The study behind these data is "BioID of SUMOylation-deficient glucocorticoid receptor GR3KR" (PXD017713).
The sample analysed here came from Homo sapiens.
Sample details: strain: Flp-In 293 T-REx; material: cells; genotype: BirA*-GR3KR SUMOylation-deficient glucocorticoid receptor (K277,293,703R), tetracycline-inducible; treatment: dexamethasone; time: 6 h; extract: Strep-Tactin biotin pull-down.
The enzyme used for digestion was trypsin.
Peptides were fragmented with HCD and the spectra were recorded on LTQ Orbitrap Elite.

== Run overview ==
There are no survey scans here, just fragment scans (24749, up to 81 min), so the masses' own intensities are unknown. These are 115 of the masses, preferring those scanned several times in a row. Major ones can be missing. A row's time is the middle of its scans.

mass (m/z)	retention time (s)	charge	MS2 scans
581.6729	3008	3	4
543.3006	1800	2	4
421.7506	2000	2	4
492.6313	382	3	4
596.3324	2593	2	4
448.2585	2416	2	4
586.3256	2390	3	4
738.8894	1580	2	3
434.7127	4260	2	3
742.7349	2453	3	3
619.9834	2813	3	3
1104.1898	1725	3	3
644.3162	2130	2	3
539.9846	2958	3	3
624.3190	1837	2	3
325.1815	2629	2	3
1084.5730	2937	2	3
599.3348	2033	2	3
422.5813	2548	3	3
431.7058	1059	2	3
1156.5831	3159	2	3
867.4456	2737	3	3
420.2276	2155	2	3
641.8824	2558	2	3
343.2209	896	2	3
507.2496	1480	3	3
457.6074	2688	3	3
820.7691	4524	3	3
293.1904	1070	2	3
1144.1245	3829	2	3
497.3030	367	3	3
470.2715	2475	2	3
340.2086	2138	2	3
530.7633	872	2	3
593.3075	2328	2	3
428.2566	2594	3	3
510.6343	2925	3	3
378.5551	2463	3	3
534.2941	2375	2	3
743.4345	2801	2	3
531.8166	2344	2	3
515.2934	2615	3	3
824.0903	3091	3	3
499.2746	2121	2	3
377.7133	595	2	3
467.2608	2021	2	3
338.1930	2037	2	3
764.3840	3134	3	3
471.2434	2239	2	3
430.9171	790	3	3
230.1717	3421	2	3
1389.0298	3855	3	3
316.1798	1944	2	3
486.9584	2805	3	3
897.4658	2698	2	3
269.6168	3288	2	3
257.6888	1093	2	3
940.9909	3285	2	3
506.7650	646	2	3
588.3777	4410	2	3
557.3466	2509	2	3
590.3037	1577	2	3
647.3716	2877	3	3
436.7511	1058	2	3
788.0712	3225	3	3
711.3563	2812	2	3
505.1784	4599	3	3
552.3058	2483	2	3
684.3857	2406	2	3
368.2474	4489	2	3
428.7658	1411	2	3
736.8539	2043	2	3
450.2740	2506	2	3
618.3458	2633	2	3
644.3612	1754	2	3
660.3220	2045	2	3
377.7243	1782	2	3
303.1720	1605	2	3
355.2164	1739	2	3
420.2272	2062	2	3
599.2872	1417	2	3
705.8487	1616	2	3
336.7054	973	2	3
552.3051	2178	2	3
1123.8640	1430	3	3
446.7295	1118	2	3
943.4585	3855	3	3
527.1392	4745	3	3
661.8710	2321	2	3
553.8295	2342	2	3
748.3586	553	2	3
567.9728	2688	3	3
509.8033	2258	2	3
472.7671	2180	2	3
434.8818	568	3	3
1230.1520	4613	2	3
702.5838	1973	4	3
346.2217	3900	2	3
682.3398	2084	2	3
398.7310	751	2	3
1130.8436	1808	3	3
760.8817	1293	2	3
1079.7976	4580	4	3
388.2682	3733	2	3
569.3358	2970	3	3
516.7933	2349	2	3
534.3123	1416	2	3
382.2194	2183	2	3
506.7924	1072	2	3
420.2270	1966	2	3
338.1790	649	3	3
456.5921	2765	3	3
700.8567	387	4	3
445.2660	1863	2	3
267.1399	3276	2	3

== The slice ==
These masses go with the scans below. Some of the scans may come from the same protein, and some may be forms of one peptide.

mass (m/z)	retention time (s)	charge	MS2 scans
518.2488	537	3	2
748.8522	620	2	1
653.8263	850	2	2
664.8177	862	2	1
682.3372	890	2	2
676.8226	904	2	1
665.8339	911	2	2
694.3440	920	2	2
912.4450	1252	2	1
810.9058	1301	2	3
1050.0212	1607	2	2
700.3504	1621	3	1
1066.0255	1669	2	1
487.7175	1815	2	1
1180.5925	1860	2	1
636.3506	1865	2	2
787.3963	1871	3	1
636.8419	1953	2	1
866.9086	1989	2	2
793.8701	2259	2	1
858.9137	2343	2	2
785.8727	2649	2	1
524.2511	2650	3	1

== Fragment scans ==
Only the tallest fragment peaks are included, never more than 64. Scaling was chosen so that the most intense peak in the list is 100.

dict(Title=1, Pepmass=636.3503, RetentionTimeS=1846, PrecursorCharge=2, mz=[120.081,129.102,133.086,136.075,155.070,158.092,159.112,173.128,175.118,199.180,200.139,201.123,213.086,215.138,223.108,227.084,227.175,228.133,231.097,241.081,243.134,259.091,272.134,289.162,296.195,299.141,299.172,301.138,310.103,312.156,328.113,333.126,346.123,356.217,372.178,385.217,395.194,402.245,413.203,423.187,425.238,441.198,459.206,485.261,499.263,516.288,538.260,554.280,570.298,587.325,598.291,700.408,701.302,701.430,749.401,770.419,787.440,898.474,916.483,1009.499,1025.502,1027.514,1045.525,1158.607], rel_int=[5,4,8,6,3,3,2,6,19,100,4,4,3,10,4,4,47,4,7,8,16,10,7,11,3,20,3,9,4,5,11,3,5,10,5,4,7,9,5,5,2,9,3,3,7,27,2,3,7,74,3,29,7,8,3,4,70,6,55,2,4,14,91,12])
Peak assignments: y1-NH3 158.09, internal SI-CO 173.13, y1 175.12, a2 199.18, internal NL-CO 200.14, internal SI 201.12, internal LE-CO 215.14, b2 227.18, internal NL 228.13, internal EE-CO 231.10, internal EE-H2O 241.08, internal LE 243.13, internal EE 259.09, y2-NH3 272.13, y2 289.16, internal IAN 299.17, internal EES-H2O 328.11, internal EES 346.12, b3 356.22, internal LEE 372.18, y3-NH3 385.22, y3 402.25, internal LEES 459.21, b4 485.26, y4-NH3 499.26, y4 516.29, b5-H2O 554.28, y5-NH3 570.30, y5 587.33, y6 700.41, y7-NH3 770.42, y7 787.44, y8-H2O 898.47, y8 916.48, y9-H2O 1027.51, y9 1045.53, y10 1158.61
What it could be:
#1 LLEESIANLNR | very strong

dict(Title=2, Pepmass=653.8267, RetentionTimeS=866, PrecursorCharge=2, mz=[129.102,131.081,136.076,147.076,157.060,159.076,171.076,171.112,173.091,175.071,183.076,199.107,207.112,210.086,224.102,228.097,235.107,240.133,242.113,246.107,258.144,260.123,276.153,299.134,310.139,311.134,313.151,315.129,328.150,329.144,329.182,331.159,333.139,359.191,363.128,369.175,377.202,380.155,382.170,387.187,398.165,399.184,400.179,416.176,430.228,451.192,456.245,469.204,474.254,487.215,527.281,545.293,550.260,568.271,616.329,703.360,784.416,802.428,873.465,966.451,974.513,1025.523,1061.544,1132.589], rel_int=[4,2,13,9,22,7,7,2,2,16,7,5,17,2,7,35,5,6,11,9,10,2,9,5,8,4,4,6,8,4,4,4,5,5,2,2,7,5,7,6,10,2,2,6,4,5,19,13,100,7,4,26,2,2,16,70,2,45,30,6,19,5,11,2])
Peak assignments: y1-H2O 129.10, internal SA-CO 131.08, a2 147.08, b2-H2O 157.06, internal SA 159.08, internal AV 171.11, internal TA 173.09, b2 175.07, internal PT 199.11, b3-H2O 228.10, internal AAP 240.13, internal AST-H2O 242.11, b3 246.11, y2-H2O 258.14, internal AST 260.12, y2 276.15, internal PTE-H2O 310.14, b4-H2O 315.13, internal PTE 328.15, internal AVSA 329.18, internal ASTA 331.16, b4 333.14, y3-H2O 359.19, y3 377.20, internal APTE 399.18, b5-H2O 416.18, y4-H2O 456.25, y4 474.25, b6-H2O 487.22, y5-H2O 527.28, y5 545.29, y6 616.33, y7 703.36, y8-H2O 784.42, y8 802.43, y9 873.47, y10 974.51, y11 1061.54, y12 1132.59
What it could be:
#1 SSASTAVSAAPTEK | very strong

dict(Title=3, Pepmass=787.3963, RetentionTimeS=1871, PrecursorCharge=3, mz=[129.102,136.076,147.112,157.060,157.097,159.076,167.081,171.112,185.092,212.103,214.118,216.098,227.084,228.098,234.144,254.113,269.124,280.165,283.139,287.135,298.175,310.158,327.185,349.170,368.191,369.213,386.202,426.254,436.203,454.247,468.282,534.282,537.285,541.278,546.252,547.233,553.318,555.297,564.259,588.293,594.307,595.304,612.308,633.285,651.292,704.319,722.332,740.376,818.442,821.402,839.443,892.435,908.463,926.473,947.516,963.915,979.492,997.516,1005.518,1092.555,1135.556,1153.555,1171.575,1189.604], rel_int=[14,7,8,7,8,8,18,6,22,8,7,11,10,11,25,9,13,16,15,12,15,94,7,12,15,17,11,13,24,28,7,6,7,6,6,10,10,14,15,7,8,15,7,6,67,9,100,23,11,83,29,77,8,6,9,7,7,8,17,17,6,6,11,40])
Peak assignments: y1-H2O 129.10, y1 147.11, internal SP-CO 157.10, internal SA 159.08, internal SP-H2O 167.08, internal AV 171.11, internal SP 185.09, internal SQ 216.10, y2 234.14, b4-H2O 269.12, internal PSL-H2O 280.17, b4 287.14, internal PSL 298.18, y3 349.17, b5-H2O 368.19, internal PSLA 369.21, b5 386.20, internal VK(+226.08)-CO 426.25, y4 436.20, internal VK(+226.08) 454.25, internal PSLAV 468.28, internal TVK(+226.08)-H2O 537.29, internal K(+226.08)VS 541.28, y5-H2O 546.25, y5-NH3 547.23, internal VK(+226.08)V 553.32, internal TVK(+226.08) 555.30, y5 564.26, y12++ 595.30, y6-H2O 633.29, y6 651.29, y7-H2O 704.32, y7 722.33, b6 740.38, y8 821.40, b7 839.44, y9 892.44, b8-H2O 908.46, b8 926.47, b9-H2O 979.49, b9 997.52, y10 1005.52, y11 1092.56, b11-H2O 1153.56, b11 1171.58, y12 1189.60
What it could be:
#1 GGATVK(+226.08)VSASSPSLAVASQSDSK | strong

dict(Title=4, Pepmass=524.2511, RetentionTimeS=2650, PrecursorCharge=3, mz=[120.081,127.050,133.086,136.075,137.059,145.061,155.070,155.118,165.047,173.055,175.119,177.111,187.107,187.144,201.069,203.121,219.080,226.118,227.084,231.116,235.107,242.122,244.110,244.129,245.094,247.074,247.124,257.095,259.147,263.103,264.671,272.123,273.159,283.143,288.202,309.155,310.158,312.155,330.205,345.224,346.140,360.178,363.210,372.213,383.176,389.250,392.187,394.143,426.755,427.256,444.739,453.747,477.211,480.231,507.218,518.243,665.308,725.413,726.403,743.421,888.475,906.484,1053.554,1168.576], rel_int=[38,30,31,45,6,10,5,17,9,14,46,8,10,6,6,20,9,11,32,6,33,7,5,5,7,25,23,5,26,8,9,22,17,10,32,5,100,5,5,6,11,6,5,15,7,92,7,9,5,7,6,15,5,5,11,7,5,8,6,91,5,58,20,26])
Peak assignments: imm F 120.08, imm Y 136.08, a2 145.06, b2 173.06, y1 175.12, internal VM-CO 203.12, internal MD-CO 219.08, internal VM 231.12, internal DF-CO 235.11, a3 244.13, internal MD 247.07, internal DF 263.10, b3 272.12, y2 288.20, internal DVM 346.14, y4-H2O++ 363.21, y4++ 372.21, y3 389.25, internal MDF 394.14, y5-H2O++ 444.74, y5++ 453.75, prec-H2O+++ 518.24, internal FYK(+226.08) 665.31, y4-H2O 725.41, y4 743.42, y5-H2O 888.48, y5 906.48, y6 1053.55, y7 1168.58
What it could be:
#1 GDVMDFYK(+226.08)TLR | strong

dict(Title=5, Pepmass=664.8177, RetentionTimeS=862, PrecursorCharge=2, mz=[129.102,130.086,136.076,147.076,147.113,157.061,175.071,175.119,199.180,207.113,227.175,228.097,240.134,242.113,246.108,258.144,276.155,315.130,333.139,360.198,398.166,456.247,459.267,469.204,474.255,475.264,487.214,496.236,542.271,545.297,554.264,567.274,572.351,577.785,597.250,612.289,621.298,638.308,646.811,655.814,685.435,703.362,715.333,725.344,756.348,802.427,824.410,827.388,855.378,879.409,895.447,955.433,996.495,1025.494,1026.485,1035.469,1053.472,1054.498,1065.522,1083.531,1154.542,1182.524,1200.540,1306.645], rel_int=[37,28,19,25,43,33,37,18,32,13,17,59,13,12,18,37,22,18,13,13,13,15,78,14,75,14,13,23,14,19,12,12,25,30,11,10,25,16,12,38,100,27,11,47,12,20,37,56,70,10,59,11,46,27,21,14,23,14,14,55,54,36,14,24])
Peak assignments: none made
What it could be: no peptide assigned

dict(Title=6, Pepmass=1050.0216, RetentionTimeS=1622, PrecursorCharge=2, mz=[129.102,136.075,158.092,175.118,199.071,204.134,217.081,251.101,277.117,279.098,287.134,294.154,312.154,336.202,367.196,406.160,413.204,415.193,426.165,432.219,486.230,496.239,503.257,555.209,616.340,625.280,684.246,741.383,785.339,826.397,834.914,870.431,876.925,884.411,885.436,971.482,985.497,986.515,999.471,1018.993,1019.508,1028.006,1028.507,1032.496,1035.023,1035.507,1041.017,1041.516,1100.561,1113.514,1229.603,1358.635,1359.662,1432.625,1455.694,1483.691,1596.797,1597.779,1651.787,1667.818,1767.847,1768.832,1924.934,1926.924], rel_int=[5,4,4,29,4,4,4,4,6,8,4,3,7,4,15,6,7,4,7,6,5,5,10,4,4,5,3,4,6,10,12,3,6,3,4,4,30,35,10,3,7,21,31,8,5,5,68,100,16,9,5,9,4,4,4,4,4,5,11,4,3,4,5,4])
Peak assignments: y1-NH3 158.09, y1 175.12, b2-H2O 199.07, b2 217.08, y2-NH3 287.13, b3-H2O 312.15, b4-H2O 413.20, y3-NH3 415.19, y3 432.22, y4-NH3 486.23, y4 503.26, y5 616.34, b7 741.38, y15-NH3++ 826.40, y15++ 834.91, b8 870.43, y16-NH3++ 876.93, y16++ 885.44, a9 971.48, y18++ 985.50, y9 986.52, b9 999.47, prec-H2O++ 1041.02, prec-NH3++ 1041.52, y10 1100.56, b10 1113.51, y11 1229.60, y12 1358.64, a14 1455.69, b14 1483.69, b15 1596.80, y15-NH3 1651.79, b16 1667.82, b18 1924.93
What it could be:
#1 ESLTPGREENPSSVLAQER | very strong

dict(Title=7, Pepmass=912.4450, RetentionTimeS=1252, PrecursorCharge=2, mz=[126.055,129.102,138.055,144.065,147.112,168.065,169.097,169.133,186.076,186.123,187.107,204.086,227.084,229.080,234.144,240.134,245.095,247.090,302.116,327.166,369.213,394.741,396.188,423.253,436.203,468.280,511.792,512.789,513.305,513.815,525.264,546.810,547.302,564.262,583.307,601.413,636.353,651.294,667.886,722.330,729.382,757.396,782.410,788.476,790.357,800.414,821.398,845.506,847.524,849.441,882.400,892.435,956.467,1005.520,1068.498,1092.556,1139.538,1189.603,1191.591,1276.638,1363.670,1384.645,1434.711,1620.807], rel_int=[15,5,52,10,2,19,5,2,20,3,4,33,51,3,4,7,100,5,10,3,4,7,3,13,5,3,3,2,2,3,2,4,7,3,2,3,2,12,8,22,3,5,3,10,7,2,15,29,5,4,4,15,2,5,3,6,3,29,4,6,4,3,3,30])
Peak assignments: y1-H2O 129.10, ox HexNAc fragment 138.06, ox HexNAc fragment 144.07, y1 147.11, ox HexNAc-2H2O 168.07, b2-H2O 169.10, ox HexNAc-H2O 186.08, b2 187.11, ox HexNAc 204.09, y2 234.14, b3-H2O 240.13, b4-H2O 327.17, internal PSLA 369.21, y4 436.20, internal PSLAV 468.28, y5 564.26, y6 651.29, y7 722.33, b8 729.38, b9-H2O 782.41, b9 800.41, y8 821.40, y9 892.44, y10 1005.52, y11 1092.56, y12 1189.60, y13 1276.64, y14 1363.67, y15 1434.71, Y0 1620.81
What it could be:
#1 VSASSPSLAVASQSDSK, carrying O-linked sugar of composition HexNAc1 (+203.079 Da) at an undetermined site | strong

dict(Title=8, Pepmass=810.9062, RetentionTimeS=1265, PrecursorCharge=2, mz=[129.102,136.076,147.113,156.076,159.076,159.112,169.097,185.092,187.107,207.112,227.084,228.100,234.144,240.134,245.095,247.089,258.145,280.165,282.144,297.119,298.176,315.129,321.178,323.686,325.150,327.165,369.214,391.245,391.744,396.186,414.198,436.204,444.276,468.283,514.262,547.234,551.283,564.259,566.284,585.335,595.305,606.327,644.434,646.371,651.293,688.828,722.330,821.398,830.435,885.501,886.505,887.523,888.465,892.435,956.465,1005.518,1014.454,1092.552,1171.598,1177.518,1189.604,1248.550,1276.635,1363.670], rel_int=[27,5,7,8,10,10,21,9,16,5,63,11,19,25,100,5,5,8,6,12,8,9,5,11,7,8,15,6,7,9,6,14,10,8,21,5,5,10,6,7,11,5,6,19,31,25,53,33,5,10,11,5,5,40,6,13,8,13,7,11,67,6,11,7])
Against scan 3, this peptide measures about 739.37 Da lighter. Shared peaks include scan 3's y6, y7, y8, y9, y10, y11, y12 and y12++. Moved by the same mass: that scan's b8 to 187.11 (b2 here), b9 to 258.15 (b3 here).
Peak assignments: y1-H2O 129.10, y1 147.11, internal SA 159.08, a2 159.11, b2-H2O 169.10, internal SP 185.09, b2 187.11, y2 234.14, b3-H2O 240.13, b3 258.15, internal PSL-H2O 280.17, internal PSL 298.18, b4-H2O 327.17, internal PSLA 369.21, b5-H2O 414.20, y4 436.20, internal PSLAV 468.28, y5-NH3 547.23, y5 564.26, y12++ 595.31, y6 651.29, y7 722.33, y8 821.40, y9 892.44, y10 1005.52, y11 1092.55, y12-H2O 1171.60, y12 1189.60, y13 1276.64, y14 1363.67
What it could be:
#1 VSASSPSLAVASQSDSK | very strong

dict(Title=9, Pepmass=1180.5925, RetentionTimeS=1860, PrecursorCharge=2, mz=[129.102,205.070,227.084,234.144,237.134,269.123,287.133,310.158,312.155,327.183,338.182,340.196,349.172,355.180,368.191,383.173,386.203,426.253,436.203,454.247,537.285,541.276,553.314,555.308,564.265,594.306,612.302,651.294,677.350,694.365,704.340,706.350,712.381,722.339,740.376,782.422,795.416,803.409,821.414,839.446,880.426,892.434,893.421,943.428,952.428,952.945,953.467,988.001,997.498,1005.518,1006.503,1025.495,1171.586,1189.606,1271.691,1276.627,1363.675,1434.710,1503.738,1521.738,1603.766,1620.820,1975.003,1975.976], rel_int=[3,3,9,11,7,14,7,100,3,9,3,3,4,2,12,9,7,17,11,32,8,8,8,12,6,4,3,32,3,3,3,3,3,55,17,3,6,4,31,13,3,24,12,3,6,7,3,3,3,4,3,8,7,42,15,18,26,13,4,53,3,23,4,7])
Same neutral mass as scan 3, at another charge and at about the same time. Shared peaks include that scan's y4, y5, y6, y7, y8, y9, y10 and y12.
Peak assignments: y1-H2O 129.10, y2 234.14, b4-H2O 269.12, b4 287.13, y3 349.17, b5-H2O 368.19, b5 386.20, internal VK(+226.08)-CO 426.25, y4 436.20, internal VK(+226.08) 454.25, internal K(+226.08)VS 541.28, internal VK(+226.08)V 553.31, y5 564.27, y6 651.29, a6 712.38, y7 722.34, b6 740.38, y8 821.41, b7 839.45, y9 892.43, y18++ 988.00, b9 997.50, y10 1005.52, b20++ 1006.50, b11 1171.59, y12 1189.61, y13 1276.63, y14 1363.68, y15 1434.71, y16-H2O 1503.74, y16 1521.74, y17-NH3 1603.77, y17 1620.82, y18 1975.00
What it could be:
#1 GGATVK(+226.08)VSASSPSLAVASQSDSK | strong

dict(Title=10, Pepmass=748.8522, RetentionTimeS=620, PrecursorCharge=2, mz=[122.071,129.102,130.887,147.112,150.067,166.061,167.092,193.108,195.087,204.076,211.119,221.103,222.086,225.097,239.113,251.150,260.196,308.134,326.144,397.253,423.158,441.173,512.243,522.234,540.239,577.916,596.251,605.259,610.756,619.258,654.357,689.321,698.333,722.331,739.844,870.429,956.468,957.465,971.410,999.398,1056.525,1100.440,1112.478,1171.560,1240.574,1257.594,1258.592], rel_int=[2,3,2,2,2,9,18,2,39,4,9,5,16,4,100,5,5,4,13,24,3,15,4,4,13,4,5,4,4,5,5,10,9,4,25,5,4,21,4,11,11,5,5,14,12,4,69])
Peak assignments: y1-H2O 129.10, y1 147.11, a2 211.12, b2-H2O 221.10, internal HS 225.10, b2 239.11, internal HL 251.15, y2 260.20, b3-H2O 308.13, b3 326.14, y3 397.25, b4-H2O 423.16, b4 441.17, a5 512.24, b5-H2O 522.23, b5 540.24, b11++ 619.26, y5 654.36, y12-H2O++ 689.32, y12++ 698.33, prec-H2O++ 739.84, y7 870.43, y8 957.47, b9 971.41, y9 1056.53, b10 1100.44, y10 1171.56, y11-H2O 1240.57, y11 1258.59
What it could be:
#1 THSDVSSEQQ(+0.98)HLK | moderate
#2 THSDVSSEQ(+0.98)QHLK | very weak
The peaks do not settle the modification site.

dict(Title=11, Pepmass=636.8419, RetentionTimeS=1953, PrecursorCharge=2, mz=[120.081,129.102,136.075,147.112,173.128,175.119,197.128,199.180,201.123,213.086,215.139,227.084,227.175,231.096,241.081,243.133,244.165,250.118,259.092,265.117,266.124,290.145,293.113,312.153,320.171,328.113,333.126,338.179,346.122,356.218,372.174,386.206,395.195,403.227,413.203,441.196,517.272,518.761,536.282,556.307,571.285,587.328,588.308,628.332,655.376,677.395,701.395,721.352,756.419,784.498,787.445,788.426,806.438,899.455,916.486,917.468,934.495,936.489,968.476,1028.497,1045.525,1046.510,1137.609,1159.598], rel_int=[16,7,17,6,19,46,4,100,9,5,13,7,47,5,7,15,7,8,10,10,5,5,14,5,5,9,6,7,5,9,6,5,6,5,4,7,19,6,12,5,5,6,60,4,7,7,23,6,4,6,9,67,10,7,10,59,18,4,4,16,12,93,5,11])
Compared with scan 1, the neutral mass is about 0.98 Da heavier. Recurring here: scan 1's b2, b3 and y1. Moved by the same mass: scan 1's y2 to 290.15, y3 to 403.23, y4 to 517.27, y5 to 588.31, y6 to 701.40.
Peak assignments: internal SI-CO 173.13, y1 175.12, a2 199.18, internal SI 201.12, internal LE-CO 215.14, b2 227.18, internal EE-CO 231.10, internal EE-H2O 241.08, internal LE 243.13, internal EE 259.09, y2 290.15, internal EES-H2O 328.11, internal EES 346.12, b3 356.22, internal LEE 372.17, y3-NH3 386.21, y3 403.23, y4 517.27, y5-NH3 571.29, y5 588.31, prec-NH3++ 628.33, y6 701.40, b7 756.42, y7 788.43, y8-H2O 899.46, y8 917.47, y9-H2O 1028.50, y9 1046.51, y10 1159.60
What it could be:
#1 LLEESIANLN(+0.98)R | very strong

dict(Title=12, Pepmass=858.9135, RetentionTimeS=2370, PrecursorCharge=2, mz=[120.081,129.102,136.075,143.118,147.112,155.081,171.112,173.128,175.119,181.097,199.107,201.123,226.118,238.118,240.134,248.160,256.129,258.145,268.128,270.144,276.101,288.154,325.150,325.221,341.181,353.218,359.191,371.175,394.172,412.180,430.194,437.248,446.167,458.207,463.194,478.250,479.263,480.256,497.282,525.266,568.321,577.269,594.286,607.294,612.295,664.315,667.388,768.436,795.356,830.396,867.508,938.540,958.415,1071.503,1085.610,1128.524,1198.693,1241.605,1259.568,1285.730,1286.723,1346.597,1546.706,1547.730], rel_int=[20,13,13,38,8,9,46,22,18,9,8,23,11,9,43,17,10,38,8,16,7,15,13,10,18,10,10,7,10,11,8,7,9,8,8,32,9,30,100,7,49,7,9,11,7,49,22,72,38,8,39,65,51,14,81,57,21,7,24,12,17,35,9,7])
Peak assignments: y1-H2O 129.10, imm Y 136.08, a2 143.12, y1 147.11, b2 171.11, b3-H2O 240.13, y2 248.16, b3 258.15, internal SLS-H2O 270.14, internal SMG 276.10, internal SLS 288.15, b4-H2O 353.22, y3-H2O 359.19, y4 478.25, y5 607.29, y6 664.32, y7 795.36, y8 958.42, y9 1071.50, y10 1128.52, y11 1259.57, y12 1346.60, y14 1546.71
What it could be:
#1 AVSLSMGLYMGETETK | very strong
Probably mixed in: SSGPTSLFAVTVAPPGAR (2+, m/z 857.96): y1 175.12, b5 430.19, y5 497.28, y6 568.32, y7 667.39, y8 768.44, y9 867.51, y10 938.54, y11 1085.61, y12 1198.69, y13 1285.73

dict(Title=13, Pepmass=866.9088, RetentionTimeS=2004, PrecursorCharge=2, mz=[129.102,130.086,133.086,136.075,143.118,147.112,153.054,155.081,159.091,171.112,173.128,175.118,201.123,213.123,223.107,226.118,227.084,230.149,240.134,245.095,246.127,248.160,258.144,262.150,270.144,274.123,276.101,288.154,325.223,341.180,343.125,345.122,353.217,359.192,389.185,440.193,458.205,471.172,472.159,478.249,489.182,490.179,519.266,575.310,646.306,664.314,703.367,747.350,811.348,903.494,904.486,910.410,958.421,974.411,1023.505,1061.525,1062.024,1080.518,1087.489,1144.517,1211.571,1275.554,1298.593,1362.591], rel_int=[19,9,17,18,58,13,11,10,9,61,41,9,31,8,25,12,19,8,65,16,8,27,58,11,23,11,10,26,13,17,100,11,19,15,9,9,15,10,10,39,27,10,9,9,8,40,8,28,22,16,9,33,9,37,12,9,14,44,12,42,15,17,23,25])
Compared with scan 12, this peptide measures about 15.99 Da heavier. The peaks in common include that scan's b2, b3, y1, y2, y4 and y6. Shifted by that mass: scan 12's y7 to 811.35, y8 to 974.41, y9 to 1087.49, y10 to 1144.52, y11 to 1275.55.
Peak assignments: y1-H2O 129.10, y1-NH3 130.09, imm Y 136.08, a2 143.12, y1 147.11, b2 171.11, internal SL-CO 173.13, internal SL 201.12, a3 230.15, b3-H2O 240.13, y2 248.16, b3 258.14, internal SLS-H2O 270.14, internal SMG 276.10, internal SLS 288.15, b4-H2O 353.22, y3-H2O 359.19, internal LSMG 389.19, y4 478.25, y6-H2O 646.31, y6 664.31, y7-CH4SO 747.35, y7 811.35, y8-CH4SO 910.41, y8 974.41, y10-CH4SO 1080.52, y9 1087.49, y10 1144.52, y11 1275.55, y12-CH4SO 1298.59, y12 1362.59
What it could be:
#1 AVSLSMGLYM(+15.99)GETETK | very strong

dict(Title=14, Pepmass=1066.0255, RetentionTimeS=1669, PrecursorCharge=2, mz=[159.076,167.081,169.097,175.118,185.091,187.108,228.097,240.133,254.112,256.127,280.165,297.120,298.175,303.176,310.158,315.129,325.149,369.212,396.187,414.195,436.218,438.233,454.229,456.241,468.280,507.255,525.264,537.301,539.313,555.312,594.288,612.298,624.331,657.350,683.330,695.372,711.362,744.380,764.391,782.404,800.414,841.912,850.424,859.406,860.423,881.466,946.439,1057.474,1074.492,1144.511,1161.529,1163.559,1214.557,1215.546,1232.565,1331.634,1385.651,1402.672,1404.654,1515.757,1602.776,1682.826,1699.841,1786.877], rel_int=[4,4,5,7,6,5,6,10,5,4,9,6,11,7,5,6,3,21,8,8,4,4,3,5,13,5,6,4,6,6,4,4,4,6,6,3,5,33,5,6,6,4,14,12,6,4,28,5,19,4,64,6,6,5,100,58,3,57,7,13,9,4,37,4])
Compared with scan 8, this peptide measures about 510.24 Da heavier. Recurring here: scan 8's b2. Shifted by that mass: scan 8's y1 to 657.35 (y3 here), y2 to 744.38 (y4 here), y4 to 946.44 (y6 here), y5 to 1074.49 (y7 here), y6 to 1161.53 (y8 here).
Peak assignments: internal SA 159.08, internal SP-H2O 167.08, b2-H2O 169.10, y1 175.12, internal SP 185.09, b2 187.11, b3-H2O 240.13, internal PSL-H2O 280.17, internal PSL 298.18, y2 303.18, internal PSLA 369.21, b5-H2O 414.20, internal PSLAV 468.28, y3 657.35, b8-H2O 711.36, y4 744.38, b9-H2O 782.40, b9 800.41, y14-NH3++ 841.91, y14++ 850.42, y5 859.41, b10-H2O 881.47, y6 946.44, y7-NH3 1057.47, y7 1074.49, y8-NH3 1144.51, y8 1161.53, y9-H2O 1214.56, y9-NH3 1215.55, y9 1232.57, y10 1331.63, y11-NH3 1385.65, y11 1402.67, y12 1515.76, y13 1602.78, y14-NH3 1682.83, y14 1699.84, y15 1786.88
What it could be:
#1 VSASSPSLAVASQSDSK(+226.08)QR | strong

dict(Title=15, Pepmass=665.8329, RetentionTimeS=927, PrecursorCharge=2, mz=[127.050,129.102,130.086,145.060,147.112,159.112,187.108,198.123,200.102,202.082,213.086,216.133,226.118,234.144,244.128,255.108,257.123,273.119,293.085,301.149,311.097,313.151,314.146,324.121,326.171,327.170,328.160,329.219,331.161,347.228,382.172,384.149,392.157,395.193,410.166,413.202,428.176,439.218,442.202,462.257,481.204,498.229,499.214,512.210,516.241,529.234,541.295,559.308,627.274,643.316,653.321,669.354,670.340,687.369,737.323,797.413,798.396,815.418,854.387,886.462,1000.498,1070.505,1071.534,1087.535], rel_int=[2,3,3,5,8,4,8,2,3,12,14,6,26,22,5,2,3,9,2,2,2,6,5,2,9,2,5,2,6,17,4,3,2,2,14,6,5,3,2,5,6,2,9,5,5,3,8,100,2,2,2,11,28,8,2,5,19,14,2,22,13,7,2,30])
Peak assignments: b2-H2O 127.05, y1-H2O 129.10, y1-NH3 130.09, b2 145.06, y1 147.11, internal SV-CO 159.11, internal SV 187.11, internal AQ 200.10, internal SN 202.08, internal PD 213.09, a3 216.13, b3-H2O 226.12, y2 234.14, b3 244.13, internal SNA-H2O 255.11, internal QQ 257.12, internal SNA 273.12, internal VSN 301.15, b4-H2O 313.15, internal NAQ 314.15, internal PDL 326.17, internal AQQ 328.16, y3-H2O 329.22, b4 331.16, y3 347.23, internal PDLS 413.20, b5-NH3 428.18, internal NAQQ 442.20, y4 462.26, b6-H2O 498.23, b6-NH3 499.21, b6 516.24, y5-H2O 541.30, y5 559.31, b7-NH3 627.27, y6-H2O 669.35, y6-NH3 670.34, y6 687.37, y7-H2O 797.41, y7-NH3 798.40, y7 815.42, y8 886.46, y9 1000.50, y10-NH3 1070.51, y10 1087.54
What it could be:
#1 GSVSNAQQPDLSK | very strong

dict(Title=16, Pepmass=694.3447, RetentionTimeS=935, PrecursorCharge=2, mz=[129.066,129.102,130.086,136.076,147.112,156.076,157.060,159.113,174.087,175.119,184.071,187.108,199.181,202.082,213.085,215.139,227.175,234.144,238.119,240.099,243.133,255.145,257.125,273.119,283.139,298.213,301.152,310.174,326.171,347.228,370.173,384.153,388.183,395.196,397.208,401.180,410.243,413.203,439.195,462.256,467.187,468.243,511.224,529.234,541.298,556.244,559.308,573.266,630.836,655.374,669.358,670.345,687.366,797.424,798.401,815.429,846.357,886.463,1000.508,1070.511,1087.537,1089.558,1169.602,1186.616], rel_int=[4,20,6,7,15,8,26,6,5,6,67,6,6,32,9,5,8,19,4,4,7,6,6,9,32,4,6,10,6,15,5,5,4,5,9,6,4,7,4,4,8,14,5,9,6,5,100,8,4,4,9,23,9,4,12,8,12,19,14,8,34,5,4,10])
Compared with scan 15, the neutral mass is about 57.02 Da heavier. Shared peaks include scan 15's y3, y4, y5, y6, y7, y8, y9 and y10. Moved by the same mass: scan 15's b2 to 202.08, b3 to 301.15, b4 to 388.18, b6 to 573.27.
Peak assignments: y1-H2O 129.10, y1-NH3 130.09, y1 147.11, internal SV-CO 159.11, a2 174.09, b2-H2O 184.07, internal SV 187.11, b2 202.08, internal PD 213.09, y2 234.14, internal QQ 257.13, internal SNA 273.12, b3-H2O 283.14, b3 301.15, internal PDL 326.17, y3 347.23, b4-H2O 370.17, b4 388.18, internal SNAQ 401.18, internal PDLS 413.20, y4 462.26, y5-H2O 541.30, b6-NH3 556.24, y5 559.31, b6 573.27, y6-H2O 669.36, y6-NH3 670.35, y6 687.37, y7-H2O 797.42, y7-NH3 798.40, y7 815.43, y8 886.46, y9 1000.51, y10-NH3 1070.51, y10 1087.54, y11 1186.62
What it could be:
#1 (+57.02)-GSVSNAQQPDLSK | moderate

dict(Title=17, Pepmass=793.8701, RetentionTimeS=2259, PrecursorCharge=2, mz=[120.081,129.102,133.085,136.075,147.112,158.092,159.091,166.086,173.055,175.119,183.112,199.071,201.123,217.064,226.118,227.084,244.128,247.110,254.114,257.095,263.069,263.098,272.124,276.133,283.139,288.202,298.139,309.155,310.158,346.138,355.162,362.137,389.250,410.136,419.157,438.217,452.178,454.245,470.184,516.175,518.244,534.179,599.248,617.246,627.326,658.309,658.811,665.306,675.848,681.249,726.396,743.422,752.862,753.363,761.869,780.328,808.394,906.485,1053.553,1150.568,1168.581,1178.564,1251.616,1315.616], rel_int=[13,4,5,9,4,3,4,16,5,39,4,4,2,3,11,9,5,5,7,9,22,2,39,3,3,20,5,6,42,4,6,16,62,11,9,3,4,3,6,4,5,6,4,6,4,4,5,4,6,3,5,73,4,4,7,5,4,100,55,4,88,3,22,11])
Relative to scan 4, this peptide measures about 15.99 Da heavier. Shared peaks include scan 4's b3, y1, y2, y3, y4, y5, y6 and y7.
Peak assignments: imm F 120.08, imm Y 136.08, y1-NH3 158.09, b2 173.06, y1 175.12, a3 244.13, internal VM(+15.99) 247.11, b3-H2O 254.11, internal M(+15.99)D 263.07, b3 272.12, y2 288.20, b4-CH4SO 355.16, internal DVM(+15.99) 362.14, y3 389.25, internal M(+15.99)DF 410.14, b4 419.16, b5-CH4SO 470.18, b5-H2O 516.18, internal YK(+226.08) 518.24, y8++ 658.31, y8++ isotope 658.81, internal FYK(+226.08) 665.31, b6 681.25, y4-NH3 726.40, y4 743.42, prec-CH4SO++ 761.87, y5 906.49, y6 1053.55, y7-H2O 1150.57, y7 1168.58, y8-CH4SO 1251.62, y8 1315.62
What it could be:
#1 GDVM(+15.99)DFYK(+226.08)TLR | strong

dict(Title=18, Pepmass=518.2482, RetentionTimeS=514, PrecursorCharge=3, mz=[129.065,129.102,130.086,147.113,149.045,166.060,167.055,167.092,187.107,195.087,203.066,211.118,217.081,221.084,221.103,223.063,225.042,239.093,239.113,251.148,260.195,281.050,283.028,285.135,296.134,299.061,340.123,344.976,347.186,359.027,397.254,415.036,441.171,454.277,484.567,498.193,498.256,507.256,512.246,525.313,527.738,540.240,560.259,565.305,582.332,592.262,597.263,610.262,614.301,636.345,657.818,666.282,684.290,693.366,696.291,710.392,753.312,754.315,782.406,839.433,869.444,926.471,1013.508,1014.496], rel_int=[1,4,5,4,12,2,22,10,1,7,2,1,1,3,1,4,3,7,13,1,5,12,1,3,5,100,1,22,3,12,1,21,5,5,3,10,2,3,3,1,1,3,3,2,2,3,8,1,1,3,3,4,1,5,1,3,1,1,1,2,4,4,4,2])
Peak assignments: y1-H2O 129.10, y1-NH3 130.09, y1 147.11, a2 211.12, b2-H2O 221.10, b2 239.11, y2 260.20, internal HSD 340.12, y5-NH3++ 347.19, b4 441.17, y3 454.28, y12+++ 484.57, y8-H2O++ 498.26, y8++ 507.26, prec-H2O+++ 512.25, b5 540.24, y4-NH3 565.31, y4 582.33, y10++ 614.30, y11++ 657.82, y5-NH3 693.37, b7-H2O 696.29, y5 710.39, y6 839.43, y7 926.47, y8 1013.51
What it could be:
#1 THSDVSSEQQH(+57.02)LK | moderate

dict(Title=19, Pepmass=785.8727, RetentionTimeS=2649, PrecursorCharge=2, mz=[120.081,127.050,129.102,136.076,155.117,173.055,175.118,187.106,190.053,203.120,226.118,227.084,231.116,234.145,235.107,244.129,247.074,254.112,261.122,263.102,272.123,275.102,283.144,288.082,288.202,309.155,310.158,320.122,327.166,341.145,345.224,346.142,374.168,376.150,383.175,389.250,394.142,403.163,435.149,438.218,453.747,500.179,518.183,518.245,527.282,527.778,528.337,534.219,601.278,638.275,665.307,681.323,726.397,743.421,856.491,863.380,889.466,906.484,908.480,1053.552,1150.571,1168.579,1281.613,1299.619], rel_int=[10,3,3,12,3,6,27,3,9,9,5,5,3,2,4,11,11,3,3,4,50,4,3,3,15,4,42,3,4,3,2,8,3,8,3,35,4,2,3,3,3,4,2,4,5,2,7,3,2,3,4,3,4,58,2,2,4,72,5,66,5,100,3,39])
Same neutral mass as scan 4, in a different charge state and at about the same time. Recurring here: scan 4's y1, y2, y3, y4, y5, y5++, y6 and y7.
Peak assignments: imm F 120.08, imm Y 136.08, b2 173.06, y1 175.12, internal VM-CO 203.12, internal VM 231.12, internal DF-CO 235.11, a3 244.13, internal MD 247.07, b3-H2O 254.11, internal DF 263.10, b3 272.12, y2 288.20, internal DVM 346.14, y3 389.25, internal MDF 394.14, b4 403.16, y5++ 453.75, b5-H2O 500.18, internal YK(+226.08) 518.25, y6++ 527.28, internal FYK(+226.08) 665.31, y4-NH3 726.40, y4 743.42, y5-NH3 889.47, y5 906.48, y6 1053.55, y7-H2O 1150.57, y7 1168.58, y8-H2O 1281.61, y8 1299.62
What it could be:
#1 GDVMDFYK(+226.08)TLR | strong

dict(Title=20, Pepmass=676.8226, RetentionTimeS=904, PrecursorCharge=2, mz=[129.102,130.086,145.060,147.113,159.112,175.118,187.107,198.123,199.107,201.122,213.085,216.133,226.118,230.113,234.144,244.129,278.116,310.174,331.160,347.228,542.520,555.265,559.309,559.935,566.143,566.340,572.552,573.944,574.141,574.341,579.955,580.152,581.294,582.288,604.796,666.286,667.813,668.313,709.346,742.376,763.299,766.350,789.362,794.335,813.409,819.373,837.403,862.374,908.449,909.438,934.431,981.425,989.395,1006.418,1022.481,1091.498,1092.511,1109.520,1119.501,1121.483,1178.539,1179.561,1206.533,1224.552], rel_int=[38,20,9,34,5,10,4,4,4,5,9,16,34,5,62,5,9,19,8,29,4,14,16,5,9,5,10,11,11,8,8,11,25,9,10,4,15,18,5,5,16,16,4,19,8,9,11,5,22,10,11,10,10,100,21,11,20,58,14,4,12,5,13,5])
Compared with scan 15, this peptide measures about 21.98 Da heavier. The peaks in common include that scan's b2, b3, b4, y1, y2 and y3. Shifted by that mass: scan 15's y5 to 581.29, y6 to 709.35, y7 to 837.40, y8 to 908.45, y9 to 1022.48.
Peak assignments: y1-H2O 129.10, y1-NH3 130.09, b2 145.06, y1 147.11, internal SV-CO 159.11, internal SV 187.11, internal LS 201.12, a3 216.13, b3-H2O 226.12, y2 234.14, b3 244.13, b4 331.16, y3 347.23, y10++ 555.27, y5 581.29, y11++ 604.80, prec-H2O++ 667.81, prec-NH3++ 668.31, y6 709.35, y7 837.40, y8 908.45, b10-NH3 989.40, b10 1006.42, y9 1022.48, y10-H2O 1091.50, y10 1109.52, b11 1119.50, a12 1178.54, b12 1206.53
What it could be:
#1 GSVSNAQQPDLSK and a sodium ion in place of a proton (+21.982 Da), position not fixed by the fragments | strong

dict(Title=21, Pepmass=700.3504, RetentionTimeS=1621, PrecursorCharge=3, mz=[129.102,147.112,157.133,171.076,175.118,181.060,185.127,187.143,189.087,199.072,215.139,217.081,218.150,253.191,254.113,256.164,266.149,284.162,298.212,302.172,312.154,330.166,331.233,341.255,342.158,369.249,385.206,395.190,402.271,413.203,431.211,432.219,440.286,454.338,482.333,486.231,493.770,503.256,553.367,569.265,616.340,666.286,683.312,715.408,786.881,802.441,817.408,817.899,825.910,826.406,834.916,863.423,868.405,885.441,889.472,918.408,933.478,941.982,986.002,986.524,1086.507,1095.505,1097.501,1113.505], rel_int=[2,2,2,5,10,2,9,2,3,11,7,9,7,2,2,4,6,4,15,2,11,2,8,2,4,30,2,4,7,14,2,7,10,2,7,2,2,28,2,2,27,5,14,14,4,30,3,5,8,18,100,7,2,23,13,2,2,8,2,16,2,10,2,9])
Same neutral mass as scan 6, at another charge and at about the same time. Shared peaks include that scan's b10, y1, y3, y4, y5, y9, y15++ and y16++.
Peak assignments: internal LA-CO 157.13, y1 175.12, internal LA 185.13, internal LT-CO 187.14, a2 189.09, b2-H2O 199.07, internal LT 215.14, b2 217.08, a3 302.17, b3-H2O 312.15, b3 330.17, b4-H2O 413.20, b4 431.21, y3 432.22, y4-NH3 486.23, y9++ 493.77, y4 503.26, internal PGREE 569.27, y5 616.34, internal PGREEN 683.31, y6 715.41, y7 802.44, y15-NH3++ 826.41, y15++ 834.92, y16++ 885.44, y8 889.47, y17++ 941.98, y9 986.52, b10-H2O 1095.51, b10 1113.51
What it could be:
#1 ESLTPGREENPSSVLAQER | very strong

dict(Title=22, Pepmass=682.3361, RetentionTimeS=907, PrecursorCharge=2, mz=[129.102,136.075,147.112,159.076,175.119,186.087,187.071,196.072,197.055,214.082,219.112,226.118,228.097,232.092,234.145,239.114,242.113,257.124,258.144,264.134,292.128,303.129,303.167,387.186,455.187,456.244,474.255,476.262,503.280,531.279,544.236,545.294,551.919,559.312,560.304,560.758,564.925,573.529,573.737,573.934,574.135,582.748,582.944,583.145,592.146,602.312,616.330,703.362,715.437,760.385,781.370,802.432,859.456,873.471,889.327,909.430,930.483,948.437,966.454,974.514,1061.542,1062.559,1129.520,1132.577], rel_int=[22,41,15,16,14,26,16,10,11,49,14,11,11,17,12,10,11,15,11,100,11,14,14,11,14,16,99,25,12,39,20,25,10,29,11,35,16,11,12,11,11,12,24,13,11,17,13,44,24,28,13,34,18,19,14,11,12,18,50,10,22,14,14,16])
Against scan 2, this peptide measures about 57.02 Da heavier. The peaks in common include scan 2's y5, y6, y7, y8, y9, y10, y11 and y12. Shifted by that mass: that scan's b2 to 232.09, b3 to 303.13.
Peak assignments: y1-H2O 129.10, y1 147.11, b2-H2O 214.08, b2 232.09, y2-H2O 258.14, b3 303.13, y4-H2O 456.24, y4 474.26, y11++ 531.28, b6-H2O 544.24, y5 545.29, y6 616.33, y7 703.36, y8 802.43, y9 873.47, y10 974.51, y11 1061.54, y12 1132.58
What it could be:
#1 (+57.02)-SSASTAVSAAPTEK | moderate

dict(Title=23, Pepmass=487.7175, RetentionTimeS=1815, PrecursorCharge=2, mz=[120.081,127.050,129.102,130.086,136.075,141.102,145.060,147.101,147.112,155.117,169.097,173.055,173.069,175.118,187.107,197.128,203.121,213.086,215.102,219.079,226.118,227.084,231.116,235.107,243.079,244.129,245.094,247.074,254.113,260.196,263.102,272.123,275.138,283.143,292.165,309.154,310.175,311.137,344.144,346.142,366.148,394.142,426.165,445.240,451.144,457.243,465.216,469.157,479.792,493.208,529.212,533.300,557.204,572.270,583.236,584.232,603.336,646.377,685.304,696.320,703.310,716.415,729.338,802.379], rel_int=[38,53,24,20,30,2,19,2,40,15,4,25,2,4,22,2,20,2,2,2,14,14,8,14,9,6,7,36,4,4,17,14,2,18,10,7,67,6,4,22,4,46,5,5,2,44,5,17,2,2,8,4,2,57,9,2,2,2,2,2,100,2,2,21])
Relative to scan 19, the neutral mass is about 596.31 Da lighter. The peaks in common include that scan's b2 and b3. Moved by the same mass: that scan's y4 to 147.11 (y1 here), y5 to 310.18 (y2 here), y6 to 457.24 (y3 here), y7 to 572.27 (y4 here), y8 to 703.31 (y5 here).
Peak assignments: imm F 120.08, y1-H2O 129.10, y1-NH3 130.09, imm Y 136.08, a2 145.06, y1 147.11, b2 173.06, internal DV-CO 187.11, internal VM-CO 203.12, internal DV 215.10, internal MD-CO 219.08, internal VM 231.12, internal DF-CO 235.11, a3 244.13, internal MD 247.07, b3-H2O 254.11, internal DF 263.10, b3 272.12, internal FY-CO 283.14, y2-H2O 292.17, y2 310.18, internal FY 311.14, internal DVM 346.14, internal MDF 394.14, internal DFY 426.17, y3 457.24, internal VMDF 493.21, internal MDFY 557.20, y4 572.27, y5-H2O 685.30, y5 703.31, y6 802.38
What it could be:
#1 GDVMDFYK | very strong

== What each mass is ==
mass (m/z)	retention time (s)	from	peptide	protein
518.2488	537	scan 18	THSDVSSEQQH(+57.02)LK (uncertain)	NR3C1, if the peptide is right
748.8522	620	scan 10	THSDVSSEQQ(+0.98)HLK (site uncertain)	NR3C1
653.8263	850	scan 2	SSASTAVSAAPTEK	NR3C1
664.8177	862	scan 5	no label	-
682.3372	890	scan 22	(+57.02)-SSASTAVSAAPTEK (uncertain)	NR3C1, if the peptide is right
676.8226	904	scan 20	GSVSNAQQPDLSK, carrying a sodium ion in place of a proton (+21.982 Da) at an undetermined site	NR3C1
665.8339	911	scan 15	GSVSNAQQPDLSK	NR3C1
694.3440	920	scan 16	(+57.02)-GSVSNAQQPDLSK (uncertain)	NR3C1, if the peptide is right
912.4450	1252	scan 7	VSASSPSLAVASQSDSK and O-linked sugar of composition HexNAc1 (+203.079 Da), position not fixed by the fragments	NR3C1
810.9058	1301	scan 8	VSASSPSLAVASQSDSK	NR3C1
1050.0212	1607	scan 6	ESLTPGREENPSSVLAQER	NR3C1
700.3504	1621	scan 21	ESLTPGREENPSSVLAQER	NR3C1
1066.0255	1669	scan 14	VSASSPSLAVASQSDSK(+226.08)QR	NR3C1
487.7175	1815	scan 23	GDVMDFYK	NR3C1
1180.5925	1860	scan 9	GGATVK(+226.08)VSASSPSLAVASQSDSK	NR3C1
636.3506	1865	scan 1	LLEESIANLNR	NR3C1
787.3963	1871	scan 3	GGATVK(+226.08)VSASSPSLAVASQSDSK	NR3C1
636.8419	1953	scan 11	LLEESIANLN(+0.98)R	NR3C1
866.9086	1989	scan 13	AVSLSMGLYM(+15.99)GETETK	NR3C1
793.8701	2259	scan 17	GDVM(+15.99)DFYK(+226.08)TLR	NR3C1
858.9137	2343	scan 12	AVSLSMGLYMGETETK	NR3C1
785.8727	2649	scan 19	GDVMDFYK(+226.08)TLR	NR3C1
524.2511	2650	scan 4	GDVMDFYK(+226.08)TLR	NR3C1

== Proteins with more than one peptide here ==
- Scans 1, 2, 3, 4, 6, 7, 8, 9, 10, 11, 12, 13, 14, 15, 17, 19, 20, 21 and 23: 11 peptides of Glucocorticoid receptor (NR3C1, P04150). These scans cover residues 5-59, 68-96, 121-131, 141-154 and 159-171 of its 777 residues. Scans 16, 18 and 22 may belong here too.